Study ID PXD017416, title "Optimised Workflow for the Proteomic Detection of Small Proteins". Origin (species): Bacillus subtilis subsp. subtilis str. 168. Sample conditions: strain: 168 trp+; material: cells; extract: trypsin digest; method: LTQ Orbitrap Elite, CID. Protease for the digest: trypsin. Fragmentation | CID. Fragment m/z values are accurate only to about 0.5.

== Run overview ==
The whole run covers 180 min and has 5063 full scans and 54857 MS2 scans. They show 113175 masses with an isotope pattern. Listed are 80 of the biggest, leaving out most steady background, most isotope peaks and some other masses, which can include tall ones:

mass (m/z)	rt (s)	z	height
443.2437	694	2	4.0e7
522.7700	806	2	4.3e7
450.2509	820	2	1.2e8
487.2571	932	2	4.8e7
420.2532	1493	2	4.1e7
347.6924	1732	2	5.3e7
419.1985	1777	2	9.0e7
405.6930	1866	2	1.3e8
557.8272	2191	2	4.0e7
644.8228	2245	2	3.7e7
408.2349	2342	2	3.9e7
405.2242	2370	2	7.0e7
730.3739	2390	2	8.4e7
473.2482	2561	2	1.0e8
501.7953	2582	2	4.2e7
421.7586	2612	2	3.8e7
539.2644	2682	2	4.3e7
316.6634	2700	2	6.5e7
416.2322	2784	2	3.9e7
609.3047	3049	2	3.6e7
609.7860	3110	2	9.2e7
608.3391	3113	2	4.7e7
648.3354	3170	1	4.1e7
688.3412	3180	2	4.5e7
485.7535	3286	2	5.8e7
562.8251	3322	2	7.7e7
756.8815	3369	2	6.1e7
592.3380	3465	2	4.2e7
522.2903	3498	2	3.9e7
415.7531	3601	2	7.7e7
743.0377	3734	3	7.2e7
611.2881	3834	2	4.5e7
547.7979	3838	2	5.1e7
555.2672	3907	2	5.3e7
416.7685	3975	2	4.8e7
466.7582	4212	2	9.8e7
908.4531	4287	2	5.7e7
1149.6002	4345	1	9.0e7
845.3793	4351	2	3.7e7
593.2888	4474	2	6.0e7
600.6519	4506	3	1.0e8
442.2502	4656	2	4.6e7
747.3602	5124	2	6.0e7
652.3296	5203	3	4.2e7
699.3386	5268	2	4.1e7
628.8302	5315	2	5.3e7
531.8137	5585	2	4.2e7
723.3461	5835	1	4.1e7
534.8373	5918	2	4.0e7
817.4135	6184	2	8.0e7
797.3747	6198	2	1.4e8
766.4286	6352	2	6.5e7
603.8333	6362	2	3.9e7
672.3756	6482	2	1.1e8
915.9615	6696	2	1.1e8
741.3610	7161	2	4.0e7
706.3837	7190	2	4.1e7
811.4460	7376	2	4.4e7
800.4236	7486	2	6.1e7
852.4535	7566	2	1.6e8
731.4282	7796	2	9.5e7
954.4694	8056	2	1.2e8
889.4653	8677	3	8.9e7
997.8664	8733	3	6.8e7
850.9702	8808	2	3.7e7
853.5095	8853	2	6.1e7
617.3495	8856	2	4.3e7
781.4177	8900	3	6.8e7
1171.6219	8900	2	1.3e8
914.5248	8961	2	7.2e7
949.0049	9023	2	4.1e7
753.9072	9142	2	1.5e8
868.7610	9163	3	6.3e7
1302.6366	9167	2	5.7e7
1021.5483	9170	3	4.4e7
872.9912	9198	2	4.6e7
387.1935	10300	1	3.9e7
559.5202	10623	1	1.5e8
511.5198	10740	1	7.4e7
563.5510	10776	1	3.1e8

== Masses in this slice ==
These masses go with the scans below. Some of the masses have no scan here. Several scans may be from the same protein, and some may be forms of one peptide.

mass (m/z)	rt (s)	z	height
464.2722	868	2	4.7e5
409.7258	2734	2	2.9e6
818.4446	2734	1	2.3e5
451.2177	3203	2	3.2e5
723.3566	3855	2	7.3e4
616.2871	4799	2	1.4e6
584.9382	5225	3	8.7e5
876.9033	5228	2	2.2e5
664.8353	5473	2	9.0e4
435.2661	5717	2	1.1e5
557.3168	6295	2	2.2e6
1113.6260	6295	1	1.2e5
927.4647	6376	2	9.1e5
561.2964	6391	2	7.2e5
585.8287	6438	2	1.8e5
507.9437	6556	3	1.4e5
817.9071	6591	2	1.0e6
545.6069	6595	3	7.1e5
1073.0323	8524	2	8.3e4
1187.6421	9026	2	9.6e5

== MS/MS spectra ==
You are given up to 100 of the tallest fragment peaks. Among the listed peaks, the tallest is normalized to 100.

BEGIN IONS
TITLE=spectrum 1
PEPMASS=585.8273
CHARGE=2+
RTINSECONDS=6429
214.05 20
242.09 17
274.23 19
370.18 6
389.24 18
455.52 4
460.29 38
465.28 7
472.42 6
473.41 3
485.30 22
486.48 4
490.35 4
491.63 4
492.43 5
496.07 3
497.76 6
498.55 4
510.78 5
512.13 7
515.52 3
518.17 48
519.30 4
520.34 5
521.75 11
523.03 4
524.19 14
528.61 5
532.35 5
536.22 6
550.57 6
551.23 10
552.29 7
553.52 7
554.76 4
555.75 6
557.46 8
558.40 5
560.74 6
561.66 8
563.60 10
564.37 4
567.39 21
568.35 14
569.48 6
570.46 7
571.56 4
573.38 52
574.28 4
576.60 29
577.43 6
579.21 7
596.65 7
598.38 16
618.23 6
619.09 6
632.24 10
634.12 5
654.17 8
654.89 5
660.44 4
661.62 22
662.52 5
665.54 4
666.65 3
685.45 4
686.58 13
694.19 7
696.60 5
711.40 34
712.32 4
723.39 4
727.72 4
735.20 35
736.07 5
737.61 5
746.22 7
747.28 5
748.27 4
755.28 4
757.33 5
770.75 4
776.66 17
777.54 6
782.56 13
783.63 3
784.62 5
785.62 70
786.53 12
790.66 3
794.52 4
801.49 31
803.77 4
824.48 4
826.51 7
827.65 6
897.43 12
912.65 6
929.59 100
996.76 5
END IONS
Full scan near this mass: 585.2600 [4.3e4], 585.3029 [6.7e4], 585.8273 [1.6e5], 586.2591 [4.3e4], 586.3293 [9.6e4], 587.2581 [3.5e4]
Annotation: 274.23 (y2 +VR), 389.24 (y3 +D), 460.29 (y4 +A), 573.38 (y5 +I), 686.58 (y6 +L), 801.49 (y7 +D), 929.59 (y8 +Q), 521.75 (y9^2 +L), 242.09 (b2 +[Carbamidomethyl]-AL), 370.18 (b3 +Q), 485.30 (b4 +D), 598.38 (b5 +L), 711.40 (b6 +I), 782.56 (b7 +A), 897.43 (b8 +D), 214.05 (a2), 486.48 (b4+i), 574.28 (y5+i), 712.32 (b6+i), 783.63 (b7+i)
Possible sequences: {"[Carbamidomethyl]-ALQDLIADVR": 0.70}

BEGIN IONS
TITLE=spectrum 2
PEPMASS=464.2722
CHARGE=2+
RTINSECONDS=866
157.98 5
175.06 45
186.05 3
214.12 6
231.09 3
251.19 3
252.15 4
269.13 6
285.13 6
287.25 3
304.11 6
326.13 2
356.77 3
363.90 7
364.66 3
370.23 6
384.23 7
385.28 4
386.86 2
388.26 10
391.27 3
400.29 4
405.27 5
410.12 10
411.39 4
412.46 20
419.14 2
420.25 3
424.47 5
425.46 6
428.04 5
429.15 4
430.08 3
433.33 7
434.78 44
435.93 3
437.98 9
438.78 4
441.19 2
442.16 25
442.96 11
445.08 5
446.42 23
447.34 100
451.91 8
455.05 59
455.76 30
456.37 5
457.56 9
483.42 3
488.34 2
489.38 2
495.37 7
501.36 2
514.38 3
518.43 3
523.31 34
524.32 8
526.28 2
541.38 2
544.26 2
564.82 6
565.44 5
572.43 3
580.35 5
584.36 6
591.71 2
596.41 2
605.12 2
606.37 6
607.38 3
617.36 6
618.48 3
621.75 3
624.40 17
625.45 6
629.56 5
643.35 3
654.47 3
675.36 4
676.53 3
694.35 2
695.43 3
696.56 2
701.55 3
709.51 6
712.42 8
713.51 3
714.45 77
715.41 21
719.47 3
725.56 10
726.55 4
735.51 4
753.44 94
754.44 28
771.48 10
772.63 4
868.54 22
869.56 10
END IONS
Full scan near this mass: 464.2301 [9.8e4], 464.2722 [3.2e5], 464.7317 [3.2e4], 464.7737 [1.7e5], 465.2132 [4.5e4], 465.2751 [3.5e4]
Annotation: 175.06 (y1 +R), 304.11 (y2 +E), 405.27 (y3 +T), 617.36 (y5 +VI), 714.45 (y6 +P), 214.12 (b1 +[Carbamidomethyl]-R), 410.12 (b3 +PV), 523.31 (b4 +I), 624.40 (b5 +T), 753.44 (b6 +E), 388.26 (y3-NH3), 606.37 (b5-H2O), 735.51 (b6-H2O), 455.05 (parent-H2O^2), 524.32 (b4+i), 618.48 (y5+i), 625.45 (b5+i), 715.41 (y6+i), 754.44 (b6+i)
Possible sequences: {"[Carbamidomethyl]-RPVITER": 0.85}

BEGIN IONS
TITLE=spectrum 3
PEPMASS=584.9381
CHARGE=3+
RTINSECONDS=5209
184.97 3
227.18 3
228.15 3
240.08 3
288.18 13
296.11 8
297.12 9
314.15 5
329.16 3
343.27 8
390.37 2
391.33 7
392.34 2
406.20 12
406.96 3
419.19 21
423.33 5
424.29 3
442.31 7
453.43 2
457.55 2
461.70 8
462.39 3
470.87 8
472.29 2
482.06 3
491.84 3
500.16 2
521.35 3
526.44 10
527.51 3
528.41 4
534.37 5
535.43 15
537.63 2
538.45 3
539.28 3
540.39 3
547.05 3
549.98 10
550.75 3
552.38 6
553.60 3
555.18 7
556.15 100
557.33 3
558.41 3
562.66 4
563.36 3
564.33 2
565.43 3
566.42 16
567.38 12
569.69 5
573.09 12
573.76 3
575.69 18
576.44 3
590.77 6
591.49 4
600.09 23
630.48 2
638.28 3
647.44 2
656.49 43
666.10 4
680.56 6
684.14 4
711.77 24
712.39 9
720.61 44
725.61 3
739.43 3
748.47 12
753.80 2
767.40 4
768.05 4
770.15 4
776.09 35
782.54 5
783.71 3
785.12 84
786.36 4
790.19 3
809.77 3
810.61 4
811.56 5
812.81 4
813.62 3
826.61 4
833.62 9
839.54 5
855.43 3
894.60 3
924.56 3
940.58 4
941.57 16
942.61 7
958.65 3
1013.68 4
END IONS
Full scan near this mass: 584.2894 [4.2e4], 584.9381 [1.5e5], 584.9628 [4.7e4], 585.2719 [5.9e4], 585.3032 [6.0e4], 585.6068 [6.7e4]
Annotation: 423.33 (y3 +FEK), 552.38 (y4 +E), 940.58 (y7 +EMK), 535.43 (y8^2 +E), 600.09 (y9^2 +E), 656.49 (y10^2 +I), 720.61 (y11^2 +Q), 785.12 (y12^2 +E), 833.62 (y13^2 +P), 556.15 (y13^3), 314.15 (b3 +SPE), 442.31 (b4 +Q), 461.70 (y7-H2O^2), 526.44 (y8-H2O^2), 776.09 (y12-H2O^2), 296.11 (b3-H2O), 406.20 (y3-NH3 or y6^2)
Possible sequences: {"SPEQIEEEMKEFEK": 0.99}

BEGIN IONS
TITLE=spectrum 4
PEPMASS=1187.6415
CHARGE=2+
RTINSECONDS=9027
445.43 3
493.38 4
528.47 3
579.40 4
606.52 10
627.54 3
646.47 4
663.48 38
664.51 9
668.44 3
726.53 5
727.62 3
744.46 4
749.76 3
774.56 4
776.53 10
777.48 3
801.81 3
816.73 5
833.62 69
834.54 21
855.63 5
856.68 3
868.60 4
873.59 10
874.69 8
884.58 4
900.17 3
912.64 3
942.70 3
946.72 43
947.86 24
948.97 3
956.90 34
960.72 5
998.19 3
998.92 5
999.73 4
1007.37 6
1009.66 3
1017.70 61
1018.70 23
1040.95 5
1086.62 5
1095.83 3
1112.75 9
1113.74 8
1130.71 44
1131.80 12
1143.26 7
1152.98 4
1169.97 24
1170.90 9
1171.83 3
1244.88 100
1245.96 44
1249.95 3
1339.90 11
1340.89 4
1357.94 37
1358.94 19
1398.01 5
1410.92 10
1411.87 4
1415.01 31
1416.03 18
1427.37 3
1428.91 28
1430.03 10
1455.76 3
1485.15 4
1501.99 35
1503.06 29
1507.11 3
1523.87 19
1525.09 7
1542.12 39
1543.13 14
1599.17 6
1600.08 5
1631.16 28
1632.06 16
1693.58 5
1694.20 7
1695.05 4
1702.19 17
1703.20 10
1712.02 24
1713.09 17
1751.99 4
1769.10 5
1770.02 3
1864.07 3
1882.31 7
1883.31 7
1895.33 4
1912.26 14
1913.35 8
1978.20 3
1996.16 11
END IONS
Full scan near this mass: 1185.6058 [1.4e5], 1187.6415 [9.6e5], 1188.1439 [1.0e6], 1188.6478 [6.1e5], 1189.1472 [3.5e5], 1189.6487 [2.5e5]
Annotation: -
Possible sequences: unknown

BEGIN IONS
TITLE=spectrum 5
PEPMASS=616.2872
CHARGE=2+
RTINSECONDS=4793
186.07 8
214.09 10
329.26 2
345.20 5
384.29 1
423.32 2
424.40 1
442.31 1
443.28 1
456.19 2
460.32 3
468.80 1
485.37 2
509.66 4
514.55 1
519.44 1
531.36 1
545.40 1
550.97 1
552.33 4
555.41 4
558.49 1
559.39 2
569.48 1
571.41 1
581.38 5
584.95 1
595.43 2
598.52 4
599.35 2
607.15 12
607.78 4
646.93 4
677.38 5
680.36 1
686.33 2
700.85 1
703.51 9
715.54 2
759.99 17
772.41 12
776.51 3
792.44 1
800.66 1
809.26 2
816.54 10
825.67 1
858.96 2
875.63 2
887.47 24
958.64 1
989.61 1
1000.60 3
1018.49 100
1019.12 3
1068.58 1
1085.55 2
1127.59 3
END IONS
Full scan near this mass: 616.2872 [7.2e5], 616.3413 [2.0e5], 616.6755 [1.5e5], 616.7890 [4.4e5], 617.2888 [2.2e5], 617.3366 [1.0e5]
Annotation: 423.32 (y3 +YLK), 552.33 (y4 +E), 715.54 (y5 +Y), 772.41 (y6 +G), 887.47 (y7 +D), 1018.49 (y8 +M), 559.39 (y9^2 +V), 214.09 (b2 +NV), 345.20 (b3 +M), 460.32 (b4 +D), 1085.55 (b9), 1000.60 (y8-H2O), 186.07 (a2), 607.15 (parent-H2O^2)
Possible sequences: {"NVMDGYEYLK": 0.99}

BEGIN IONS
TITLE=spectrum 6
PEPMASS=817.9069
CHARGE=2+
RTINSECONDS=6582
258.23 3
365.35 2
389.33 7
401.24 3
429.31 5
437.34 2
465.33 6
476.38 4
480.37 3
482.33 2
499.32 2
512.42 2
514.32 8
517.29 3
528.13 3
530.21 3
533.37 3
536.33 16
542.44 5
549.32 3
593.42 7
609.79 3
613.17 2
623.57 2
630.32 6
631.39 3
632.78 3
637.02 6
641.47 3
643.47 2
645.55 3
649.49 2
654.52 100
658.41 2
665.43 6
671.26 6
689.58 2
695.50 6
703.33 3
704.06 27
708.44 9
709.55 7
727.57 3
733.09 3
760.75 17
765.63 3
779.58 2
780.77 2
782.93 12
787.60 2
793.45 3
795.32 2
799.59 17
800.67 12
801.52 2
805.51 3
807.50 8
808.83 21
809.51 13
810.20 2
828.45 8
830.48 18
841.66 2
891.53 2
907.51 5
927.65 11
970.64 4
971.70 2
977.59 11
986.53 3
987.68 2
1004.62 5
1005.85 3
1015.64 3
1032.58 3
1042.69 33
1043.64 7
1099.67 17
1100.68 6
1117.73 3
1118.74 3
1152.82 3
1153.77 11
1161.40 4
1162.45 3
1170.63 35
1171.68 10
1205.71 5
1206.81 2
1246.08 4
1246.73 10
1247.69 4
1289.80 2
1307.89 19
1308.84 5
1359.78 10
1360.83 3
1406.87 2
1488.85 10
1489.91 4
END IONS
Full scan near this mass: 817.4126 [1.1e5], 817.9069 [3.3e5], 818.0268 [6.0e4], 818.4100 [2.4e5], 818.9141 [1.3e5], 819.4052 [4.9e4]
Annotation: 389.33 (y3 +LEK), 536.33 (y4 +F), 665.43 (y5 +E), 828.45 (y6 +Y), 927.65 (y7 +V), 1042.69 (y8 +D), 1170.63 (y9 +Q), 1307.89 (y10 +H), 654.52 (y10^2), 1406.87 (y11 +V), 704.06 (y11^2), 760.75 (y12^2 +L), 465.33 (b4), 593.42 (b5 +Q), 708.44 (b6 +D), 807.50 (b7 +V), 970.64 (b8 +Y), 1099.67 (b9 +E), 1246.73 (b10 +F), 1359.78 (b11 +L), 1488.85 (b12 +E), 258.23 (y2-H2O), 1153.77 (y9-NH3), 1289.80 (y10-H2O), 437.34 (a4), 779.58 (a7), 808.83 (parent-H2O^2), 971.70 (b8+i), 1043.64 (y8+i), 1100.68 (b9+i), 1171.68 (y9+i), 1247.69 (b10+i), 1308.84 (y10+i), 1360.83 (b11+i), 1489.91 (b12+i)
Possible sequences: {"DLVHQDVYEFLEK": 0.99}

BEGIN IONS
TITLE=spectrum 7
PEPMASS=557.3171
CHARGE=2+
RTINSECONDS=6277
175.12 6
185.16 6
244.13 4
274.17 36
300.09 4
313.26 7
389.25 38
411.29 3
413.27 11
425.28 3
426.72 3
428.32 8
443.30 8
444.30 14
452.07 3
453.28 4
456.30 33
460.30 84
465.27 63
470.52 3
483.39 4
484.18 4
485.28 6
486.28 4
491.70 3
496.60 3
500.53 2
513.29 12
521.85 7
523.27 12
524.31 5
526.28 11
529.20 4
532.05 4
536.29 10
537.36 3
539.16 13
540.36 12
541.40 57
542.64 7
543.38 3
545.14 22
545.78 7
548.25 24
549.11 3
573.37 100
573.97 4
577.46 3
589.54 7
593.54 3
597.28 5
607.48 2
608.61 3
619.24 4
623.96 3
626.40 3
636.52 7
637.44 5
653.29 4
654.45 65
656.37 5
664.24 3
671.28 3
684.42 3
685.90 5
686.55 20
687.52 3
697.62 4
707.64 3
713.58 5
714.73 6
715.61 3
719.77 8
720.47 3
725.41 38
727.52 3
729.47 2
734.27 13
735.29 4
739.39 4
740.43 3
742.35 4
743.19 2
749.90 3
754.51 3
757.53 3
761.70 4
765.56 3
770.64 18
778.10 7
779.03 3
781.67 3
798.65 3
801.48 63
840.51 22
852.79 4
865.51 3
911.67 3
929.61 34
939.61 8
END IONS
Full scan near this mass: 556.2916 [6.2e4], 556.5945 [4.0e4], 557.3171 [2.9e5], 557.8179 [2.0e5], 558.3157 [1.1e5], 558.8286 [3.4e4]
Annotation: 175.12 (y1 +R), 274.17 (y2 +V), 389.25 (y3 +D), 460.30 (y4 +A), 573.37 (y5 +I), 686.55 (y6 +L), 801.48 (y7 +D), 929.61 (y8 +Q), 465.27 (y8^2), 185.16 (b2 +AL), 313.26 (b3 +Q), 428.32 (b4 +D), 541.40 (b5 +L), 654.45 (b6 +I), 725.41 (b7 +A), 840.51 (b8 +D), 939.61 (b9 +V), 443.30 (y4-NH3), 411.29 (b4-NH3), 523.27 (b5-H2O), 548.25 (parent-H2O^2), 687.52 (y6+i)
Possible sequences: {"ALQDLIADVR": 0.99}

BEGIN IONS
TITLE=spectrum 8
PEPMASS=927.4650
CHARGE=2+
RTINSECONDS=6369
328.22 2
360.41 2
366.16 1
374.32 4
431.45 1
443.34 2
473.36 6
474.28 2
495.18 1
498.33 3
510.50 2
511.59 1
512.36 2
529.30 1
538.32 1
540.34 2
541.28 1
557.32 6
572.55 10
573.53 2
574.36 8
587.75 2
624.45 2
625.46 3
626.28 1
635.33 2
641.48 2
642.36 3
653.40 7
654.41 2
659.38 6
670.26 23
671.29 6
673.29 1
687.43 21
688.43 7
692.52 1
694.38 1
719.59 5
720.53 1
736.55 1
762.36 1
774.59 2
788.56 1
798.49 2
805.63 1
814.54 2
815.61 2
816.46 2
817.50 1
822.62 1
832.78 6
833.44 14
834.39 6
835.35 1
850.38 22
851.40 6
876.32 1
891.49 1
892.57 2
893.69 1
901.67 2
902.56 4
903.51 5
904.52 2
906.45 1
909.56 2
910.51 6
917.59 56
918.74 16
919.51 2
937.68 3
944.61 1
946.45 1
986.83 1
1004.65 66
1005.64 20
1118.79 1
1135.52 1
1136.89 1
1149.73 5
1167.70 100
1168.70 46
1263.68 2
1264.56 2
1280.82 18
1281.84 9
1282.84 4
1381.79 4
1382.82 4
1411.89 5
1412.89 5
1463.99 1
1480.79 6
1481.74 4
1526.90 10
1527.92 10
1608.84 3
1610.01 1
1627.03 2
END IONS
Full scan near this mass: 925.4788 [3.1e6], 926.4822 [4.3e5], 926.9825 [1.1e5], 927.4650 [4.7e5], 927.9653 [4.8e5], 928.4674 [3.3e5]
Annotation: 374.32 (y3 +QAR), 473.36 (y4 +V), 572.55 (y5 +V), 719.59 (y6 +F), 917.59 (y8 +PT), 1004.65 (y9 +S), 1167.70 (y10 +Y), 1280.82 (y11 +I), 1411.89 (y12 +M), 1526.90 (y13 +D), 328.22 (b3 +NNV), 443.34 (b4 +D), 574.36 (b5 +M), 687.43 (b6 +I), 850.38 (b7 +Y), 1381.79 (b12), 1480.79 (b13 +V), 1608.84 (b14 +Q), 1149.73 (y10-H2O), 1263.68 (y11-NH3), 557.32 (b5-NH3), 670.26 (b6-NH3), 833.44 (b7-NH3), 659.38 (a6), 909.56 (a8), 474.28 (y4+i), 573.53 (y5+i), 671.29 (b6-NH3+i), 688.43 (b6+i), 720.53 (y6+i), 834.39 (b7-NH3+i), 851.40 (b7+i), 1005.64 (y9+i), 1168.70 (y10+i), 1264.56 (y11-NH3+i), 1281.84 (y11+i), 1382.82 (b12+i), 1412.89 (y12+i), 1481.74 (b13+i), 1527.92 (y13+i), 1610.01 (b14+i)
Possible sequences: {"NNVDMIYSPTFVVQAR": 0.99}

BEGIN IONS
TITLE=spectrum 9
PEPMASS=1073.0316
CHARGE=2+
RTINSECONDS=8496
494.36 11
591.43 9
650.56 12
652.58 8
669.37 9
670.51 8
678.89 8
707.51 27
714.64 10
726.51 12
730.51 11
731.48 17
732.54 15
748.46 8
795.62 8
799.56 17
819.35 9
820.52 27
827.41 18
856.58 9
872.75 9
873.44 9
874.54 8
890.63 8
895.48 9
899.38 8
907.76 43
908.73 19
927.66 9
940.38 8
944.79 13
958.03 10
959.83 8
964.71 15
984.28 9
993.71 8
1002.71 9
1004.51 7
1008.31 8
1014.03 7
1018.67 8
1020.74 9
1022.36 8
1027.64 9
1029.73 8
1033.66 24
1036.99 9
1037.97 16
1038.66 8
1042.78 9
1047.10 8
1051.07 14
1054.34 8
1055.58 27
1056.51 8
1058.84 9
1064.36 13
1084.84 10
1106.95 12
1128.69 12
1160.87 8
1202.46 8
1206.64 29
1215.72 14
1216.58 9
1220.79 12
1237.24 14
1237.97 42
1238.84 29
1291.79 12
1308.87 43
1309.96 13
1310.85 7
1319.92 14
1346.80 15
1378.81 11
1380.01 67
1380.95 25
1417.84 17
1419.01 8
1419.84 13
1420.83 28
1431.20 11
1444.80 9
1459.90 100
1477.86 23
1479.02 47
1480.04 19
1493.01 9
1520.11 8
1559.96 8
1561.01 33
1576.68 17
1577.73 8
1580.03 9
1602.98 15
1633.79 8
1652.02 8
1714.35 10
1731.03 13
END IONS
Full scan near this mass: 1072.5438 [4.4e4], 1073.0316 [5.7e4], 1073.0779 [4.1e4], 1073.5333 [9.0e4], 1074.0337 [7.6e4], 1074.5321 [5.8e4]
Annotation: 494.36 (y4), 650.56 (y6 +GV), 707.51 (y7 +G), 907.76 (y9 +SL), 1020.74 (y10 +L), 1237.97 (y12 +C[Carbamidomethyl]G), 1308.87 (y13 +A), 1380.01 (y14 +A), 1493.01 (y15 +I), 1580.03 (y16 +S), 1029.73 (y20^2), 1652.02 (b17), 748.46 (b7-H2O), 1420.83 (b14-H2O), 1477.86 (b15-H2O), 1633.79 (b17-H2O), 1220.79 (b12-H2O or y12-NH3), 1064.36 (parent-H2O^2), 1309.96 (y13+i), 1380.95 (y14+i)
Possible sequences: {"SEGYESIAAC[Carbamidomethyl]GLSLGGVFSLK": 0.99}

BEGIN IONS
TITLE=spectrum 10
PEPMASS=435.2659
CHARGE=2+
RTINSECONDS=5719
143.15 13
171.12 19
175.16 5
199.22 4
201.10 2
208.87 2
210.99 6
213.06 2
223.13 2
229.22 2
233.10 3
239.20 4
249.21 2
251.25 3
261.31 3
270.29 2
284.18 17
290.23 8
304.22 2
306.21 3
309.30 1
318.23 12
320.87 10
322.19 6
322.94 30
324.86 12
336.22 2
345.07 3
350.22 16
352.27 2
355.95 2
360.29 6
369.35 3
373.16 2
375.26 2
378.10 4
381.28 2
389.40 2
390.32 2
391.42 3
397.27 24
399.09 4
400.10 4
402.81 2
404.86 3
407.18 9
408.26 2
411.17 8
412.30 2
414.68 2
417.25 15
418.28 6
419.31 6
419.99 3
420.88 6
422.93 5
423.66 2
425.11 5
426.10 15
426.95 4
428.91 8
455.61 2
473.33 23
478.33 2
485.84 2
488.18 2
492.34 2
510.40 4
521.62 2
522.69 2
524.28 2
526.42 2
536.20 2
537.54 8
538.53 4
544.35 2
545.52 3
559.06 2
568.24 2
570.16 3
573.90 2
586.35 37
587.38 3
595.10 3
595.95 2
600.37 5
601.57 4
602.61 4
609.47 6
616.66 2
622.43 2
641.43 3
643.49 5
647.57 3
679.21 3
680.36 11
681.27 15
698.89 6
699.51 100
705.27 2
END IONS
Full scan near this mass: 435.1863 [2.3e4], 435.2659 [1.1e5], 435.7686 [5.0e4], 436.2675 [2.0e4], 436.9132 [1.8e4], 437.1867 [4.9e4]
Annotation: 223.13 (y2 +GF), 473.33 (y4 +LH), 586.35 (y5 +L), 699.51 (y6 +L), 350.22 (y6^2), 171.12 (b2 +AV), 284.18 (b3 +L), 397.27 (b4 +L), 510.40 (b5 +L), 143.15 (a2), 426.10 (parent-H2O^2), 587.38 (y5+i)
Possible sequences: {"AVLLLHGF": 0.99}

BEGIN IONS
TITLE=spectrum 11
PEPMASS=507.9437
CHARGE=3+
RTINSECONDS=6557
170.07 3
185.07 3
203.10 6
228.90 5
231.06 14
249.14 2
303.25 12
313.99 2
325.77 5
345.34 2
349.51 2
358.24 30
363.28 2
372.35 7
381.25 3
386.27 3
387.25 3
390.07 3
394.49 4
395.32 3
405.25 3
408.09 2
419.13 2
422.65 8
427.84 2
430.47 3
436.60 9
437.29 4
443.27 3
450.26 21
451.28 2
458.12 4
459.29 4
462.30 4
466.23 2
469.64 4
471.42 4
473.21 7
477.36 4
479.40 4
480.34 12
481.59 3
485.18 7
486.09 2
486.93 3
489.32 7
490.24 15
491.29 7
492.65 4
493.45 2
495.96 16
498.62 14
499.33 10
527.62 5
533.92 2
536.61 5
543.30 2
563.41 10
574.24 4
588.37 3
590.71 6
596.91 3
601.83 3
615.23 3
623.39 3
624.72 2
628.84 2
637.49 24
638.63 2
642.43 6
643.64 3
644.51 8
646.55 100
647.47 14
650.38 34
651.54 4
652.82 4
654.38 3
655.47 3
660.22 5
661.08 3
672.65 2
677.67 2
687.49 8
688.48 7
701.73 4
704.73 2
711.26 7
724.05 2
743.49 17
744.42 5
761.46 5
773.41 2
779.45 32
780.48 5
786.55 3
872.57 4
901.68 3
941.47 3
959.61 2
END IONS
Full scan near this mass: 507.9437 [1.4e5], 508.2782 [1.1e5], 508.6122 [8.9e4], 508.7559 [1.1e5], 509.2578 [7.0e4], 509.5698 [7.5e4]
Annotation: 303.25 (y3 +GVK), 450.26 (y4 +F), 563.41 (y5 +I), 650.38 (y6 +S), 779.45 (y7 +E), 646.55 (y12^2), 231.06 (b2 +TE), 743.49 (b7), 436.60 (b8^2 +E), 480.34 (b9^2 +S), 637.49 (y12-H2O^2), 203.10 (a2), 451.28 (y4+i), 651.54 (y6+i), 744.42 (b7+i), 780.48 (y7+i)
Possible sequences: {"TEVKDAVESIFGVK": 0.99}

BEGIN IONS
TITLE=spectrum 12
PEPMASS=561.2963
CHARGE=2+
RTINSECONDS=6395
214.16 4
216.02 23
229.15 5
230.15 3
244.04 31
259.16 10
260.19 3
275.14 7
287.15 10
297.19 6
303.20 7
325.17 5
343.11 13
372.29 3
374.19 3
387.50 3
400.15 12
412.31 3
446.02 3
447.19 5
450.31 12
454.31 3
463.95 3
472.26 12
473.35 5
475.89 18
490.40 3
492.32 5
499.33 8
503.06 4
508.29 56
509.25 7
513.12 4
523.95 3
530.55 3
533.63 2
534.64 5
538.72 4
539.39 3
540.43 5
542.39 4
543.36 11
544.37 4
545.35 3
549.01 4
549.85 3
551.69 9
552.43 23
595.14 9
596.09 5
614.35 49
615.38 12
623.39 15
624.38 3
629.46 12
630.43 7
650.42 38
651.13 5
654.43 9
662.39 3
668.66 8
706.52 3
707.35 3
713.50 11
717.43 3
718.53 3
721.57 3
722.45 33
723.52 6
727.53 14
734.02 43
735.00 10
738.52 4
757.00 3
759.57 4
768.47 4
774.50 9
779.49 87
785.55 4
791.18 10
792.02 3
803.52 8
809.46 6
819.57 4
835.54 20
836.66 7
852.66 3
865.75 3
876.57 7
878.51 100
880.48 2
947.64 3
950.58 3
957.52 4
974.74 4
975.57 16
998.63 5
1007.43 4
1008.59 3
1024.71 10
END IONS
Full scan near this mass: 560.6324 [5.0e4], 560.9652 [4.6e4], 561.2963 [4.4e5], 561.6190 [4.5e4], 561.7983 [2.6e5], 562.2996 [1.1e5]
Annotation: 303.20 (y3 +GVK), 450.31 (y4 +F), 650.42 (y6 +SI), 779.49 (y7 +E), 878.51 (y8 +V), 244.04 (b2 +D[Carbamidomethyl]A), 343.11 (b3 +V), 472.26 (b4 +E), 819.57 (b7 +SIF), 876.57 (b8 +G), 975.57 (b9 +V), 229.15 (y2-NH3), 325.17 (b3-H2O), 454.31 (b4-H2O), 654.43 (b6-H2O), 957.52 (b9-H2O), 216.02 (a2), 552.43 (parent-H2O^2), 473.35 (b4+i)
Possible sequences: {"D[Carbamidomethyl]AVESIFGVK": 0.30, "[Carbamidomethyl]-DAVESIFGVK": 0.30}
Same sequence; the site is what is uncertain.

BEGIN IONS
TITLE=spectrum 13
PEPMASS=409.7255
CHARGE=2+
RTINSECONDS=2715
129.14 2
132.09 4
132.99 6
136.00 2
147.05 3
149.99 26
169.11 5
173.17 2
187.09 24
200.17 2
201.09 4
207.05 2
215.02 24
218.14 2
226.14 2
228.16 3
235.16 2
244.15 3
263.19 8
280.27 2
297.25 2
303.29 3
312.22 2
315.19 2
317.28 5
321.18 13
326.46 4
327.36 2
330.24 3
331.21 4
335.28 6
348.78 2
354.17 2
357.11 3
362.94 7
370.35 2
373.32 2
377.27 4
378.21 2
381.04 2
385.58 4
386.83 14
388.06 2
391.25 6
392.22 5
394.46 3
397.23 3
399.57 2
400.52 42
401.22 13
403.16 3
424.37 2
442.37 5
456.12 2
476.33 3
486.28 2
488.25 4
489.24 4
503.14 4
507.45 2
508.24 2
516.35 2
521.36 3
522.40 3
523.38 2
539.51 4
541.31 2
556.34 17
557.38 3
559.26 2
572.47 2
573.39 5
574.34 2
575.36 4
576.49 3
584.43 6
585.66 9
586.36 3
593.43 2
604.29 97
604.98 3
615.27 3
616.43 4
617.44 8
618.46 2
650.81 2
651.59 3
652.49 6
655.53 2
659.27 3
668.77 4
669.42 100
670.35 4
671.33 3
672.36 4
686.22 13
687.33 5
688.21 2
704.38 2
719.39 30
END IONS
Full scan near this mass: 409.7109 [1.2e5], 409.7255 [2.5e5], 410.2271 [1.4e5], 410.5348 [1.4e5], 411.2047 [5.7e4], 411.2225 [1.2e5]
Annotation: 149.99 (y1 +M), 263.19 (y2 +I), 377.27 (y3 +N), 476.33 (y4 +V), 604.29 (y5 +K), 719.39 (y6 +D), 215.02 (b2 +VD), 442.37 (b4 +KV), 556.34 (b5 +N), 669.42 (b6 +I), 187.09 (a2), 400.52 (parent-H2O^2), 557.38 (b5+i), 670.35 (b6+i)
Possible sequences: {"VDKVNIM": 0.99}

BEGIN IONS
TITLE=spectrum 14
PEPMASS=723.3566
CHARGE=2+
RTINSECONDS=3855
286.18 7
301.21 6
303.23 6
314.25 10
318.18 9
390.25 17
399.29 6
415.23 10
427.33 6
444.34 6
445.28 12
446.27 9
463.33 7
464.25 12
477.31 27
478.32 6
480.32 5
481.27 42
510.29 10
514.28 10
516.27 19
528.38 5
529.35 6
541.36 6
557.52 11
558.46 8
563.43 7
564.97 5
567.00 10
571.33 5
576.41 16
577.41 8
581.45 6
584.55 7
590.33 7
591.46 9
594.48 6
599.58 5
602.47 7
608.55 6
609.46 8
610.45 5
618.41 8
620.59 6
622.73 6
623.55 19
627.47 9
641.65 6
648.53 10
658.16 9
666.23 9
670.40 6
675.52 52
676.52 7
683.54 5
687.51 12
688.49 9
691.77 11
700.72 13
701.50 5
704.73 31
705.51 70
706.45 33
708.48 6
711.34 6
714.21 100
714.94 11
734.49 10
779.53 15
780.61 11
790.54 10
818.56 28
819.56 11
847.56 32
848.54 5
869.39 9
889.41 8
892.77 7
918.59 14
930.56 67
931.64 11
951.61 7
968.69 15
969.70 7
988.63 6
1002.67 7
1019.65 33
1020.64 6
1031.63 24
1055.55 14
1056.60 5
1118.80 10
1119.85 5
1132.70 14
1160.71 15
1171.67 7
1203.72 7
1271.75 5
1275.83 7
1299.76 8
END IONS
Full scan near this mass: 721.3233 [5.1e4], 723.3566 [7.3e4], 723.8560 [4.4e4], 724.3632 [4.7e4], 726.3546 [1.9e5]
Annotation: -
Possible sequences: no confident match

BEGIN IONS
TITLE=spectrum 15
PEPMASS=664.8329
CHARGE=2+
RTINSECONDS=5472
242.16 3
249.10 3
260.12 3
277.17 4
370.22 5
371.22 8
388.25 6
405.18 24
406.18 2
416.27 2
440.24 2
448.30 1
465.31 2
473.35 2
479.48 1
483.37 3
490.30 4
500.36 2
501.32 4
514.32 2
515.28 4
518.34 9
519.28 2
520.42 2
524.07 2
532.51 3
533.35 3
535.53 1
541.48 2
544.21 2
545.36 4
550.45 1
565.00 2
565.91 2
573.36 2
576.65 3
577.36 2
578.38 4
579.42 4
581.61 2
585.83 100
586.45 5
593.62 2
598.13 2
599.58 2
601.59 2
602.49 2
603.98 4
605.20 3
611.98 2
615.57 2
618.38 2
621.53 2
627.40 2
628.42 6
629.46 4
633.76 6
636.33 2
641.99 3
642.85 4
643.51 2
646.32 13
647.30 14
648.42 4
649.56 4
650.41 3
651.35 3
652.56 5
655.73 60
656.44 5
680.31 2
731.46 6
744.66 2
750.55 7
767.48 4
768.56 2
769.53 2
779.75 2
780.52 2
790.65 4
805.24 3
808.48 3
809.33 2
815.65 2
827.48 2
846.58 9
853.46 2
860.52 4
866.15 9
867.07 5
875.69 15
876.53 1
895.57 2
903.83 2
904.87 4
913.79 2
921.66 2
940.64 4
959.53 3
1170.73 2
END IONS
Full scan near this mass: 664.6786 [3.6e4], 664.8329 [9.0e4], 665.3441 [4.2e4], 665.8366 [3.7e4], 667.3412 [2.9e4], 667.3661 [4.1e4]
Annotation: 416.27 (y4), 545.36 (y5 +E), 731.46 (y6 +W), 846.58 (y7 +D), 959.53 (y8 +L), 1170.73 (y10 +PN), 585.83 (y10^2), 370.22 (b4), 483.37 (b5 +L), 465.31 (b5-H2O), 767.48 (b7-NH3), 655.73 (parent-H2O^2), 768.56 (b7-NH3+i)
Possible sequences: {"GTPNLDWEGLAR": 0.99}

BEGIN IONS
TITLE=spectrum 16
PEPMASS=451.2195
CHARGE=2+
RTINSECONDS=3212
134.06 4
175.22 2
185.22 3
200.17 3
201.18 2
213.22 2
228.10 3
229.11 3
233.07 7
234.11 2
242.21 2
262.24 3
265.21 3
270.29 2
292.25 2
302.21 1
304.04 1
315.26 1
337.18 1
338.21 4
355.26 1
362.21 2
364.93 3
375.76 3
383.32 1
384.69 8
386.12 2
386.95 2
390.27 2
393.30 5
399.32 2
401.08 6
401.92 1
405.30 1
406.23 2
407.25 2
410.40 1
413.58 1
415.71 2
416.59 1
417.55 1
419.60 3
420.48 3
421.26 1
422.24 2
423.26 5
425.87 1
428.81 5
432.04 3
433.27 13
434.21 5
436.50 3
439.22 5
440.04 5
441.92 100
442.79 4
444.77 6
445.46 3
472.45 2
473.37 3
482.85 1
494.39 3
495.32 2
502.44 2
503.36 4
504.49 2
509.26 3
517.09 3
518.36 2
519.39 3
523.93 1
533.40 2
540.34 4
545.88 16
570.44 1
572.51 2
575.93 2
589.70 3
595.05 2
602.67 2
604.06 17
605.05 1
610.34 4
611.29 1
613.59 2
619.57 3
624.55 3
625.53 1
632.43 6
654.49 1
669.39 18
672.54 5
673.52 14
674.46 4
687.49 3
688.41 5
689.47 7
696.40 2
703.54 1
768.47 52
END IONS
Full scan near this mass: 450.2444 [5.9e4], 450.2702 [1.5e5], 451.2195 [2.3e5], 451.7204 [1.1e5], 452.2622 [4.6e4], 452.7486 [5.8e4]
Annotation: 134.06 (y1 +D), 233.07 (y2 +V), 362.21 (y3 +E), 509.26 (y4 +F), 610.34 (y5 +T), 292.25 (b2 +KY), 393.30 (b3 +T), 540.34 (b4 +F), 669.39 (b5 +E), 768.47 (b6 +V), 384.69 (b6^2), 441.92 (parent-H2O^2), 611.29 (y5+i)
Possible sequences: {"KYTFEVD": 0.90}

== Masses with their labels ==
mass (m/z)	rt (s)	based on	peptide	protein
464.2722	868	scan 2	[Carbamidomethyl]-RPVITER	rplW
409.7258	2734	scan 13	VDKVNIM	rplW
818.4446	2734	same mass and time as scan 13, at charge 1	VDKVNIM	rplW
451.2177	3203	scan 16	KYTFEVD	rplW
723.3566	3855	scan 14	unlabelled	-
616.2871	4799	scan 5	NVMDGYEYLK	est
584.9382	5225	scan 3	SPEQIEEEMKEFEK	est
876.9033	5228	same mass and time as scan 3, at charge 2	SPEQIEEEMKEFEK	est
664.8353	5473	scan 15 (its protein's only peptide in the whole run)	GTPNLDWEGLAR	nasF (rests on one peptide)
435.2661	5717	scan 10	AVLLLHGF	est
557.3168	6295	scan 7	ALQDLIADVR	est
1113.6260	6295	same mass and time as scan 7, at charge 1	ALQDLIADVR	est
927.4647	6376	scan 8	NNVDMIYSPTFVVQAR	est
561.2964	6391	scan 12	D[Carbamidomethyl]AVESIFGVK (only a guess)	rplW, if the peptide is right
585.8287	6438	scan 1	[Carbamidomethyl]-ALQDLIADVR (uncertain)	est, if the peptide is right
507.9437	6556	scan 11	TEVKDAVESIFGVK	rplW
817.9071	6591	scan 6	DLVHQDVYEFLEK	est
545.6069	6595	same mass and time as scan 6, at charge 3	DLVHQDVYEFLEK	est
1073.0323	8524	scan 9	SEGYESIAAC[Carbamidomethyl]GLSLGGVFSLK	est
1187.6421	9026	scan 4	unlabelled	-

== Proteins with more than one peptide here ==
- Scans 2, 11, 13 and 16: 4 peptides of Large ribosomal subunit protein uL23 (rplW, P42924). These scans cover residues 10-16, 25-31 and 37-57 of its 95 residues. Scan 12 may belong here too.
- Scans 3, 5, 6, 7, 8, 9 and 10: 7 peptides of Carboxylesterase (est, O32232). These scans cover residues 17-24, 71-101, 144-157, 165-190 and 231-243 of its 246 residues. Scan 1 may belong here too.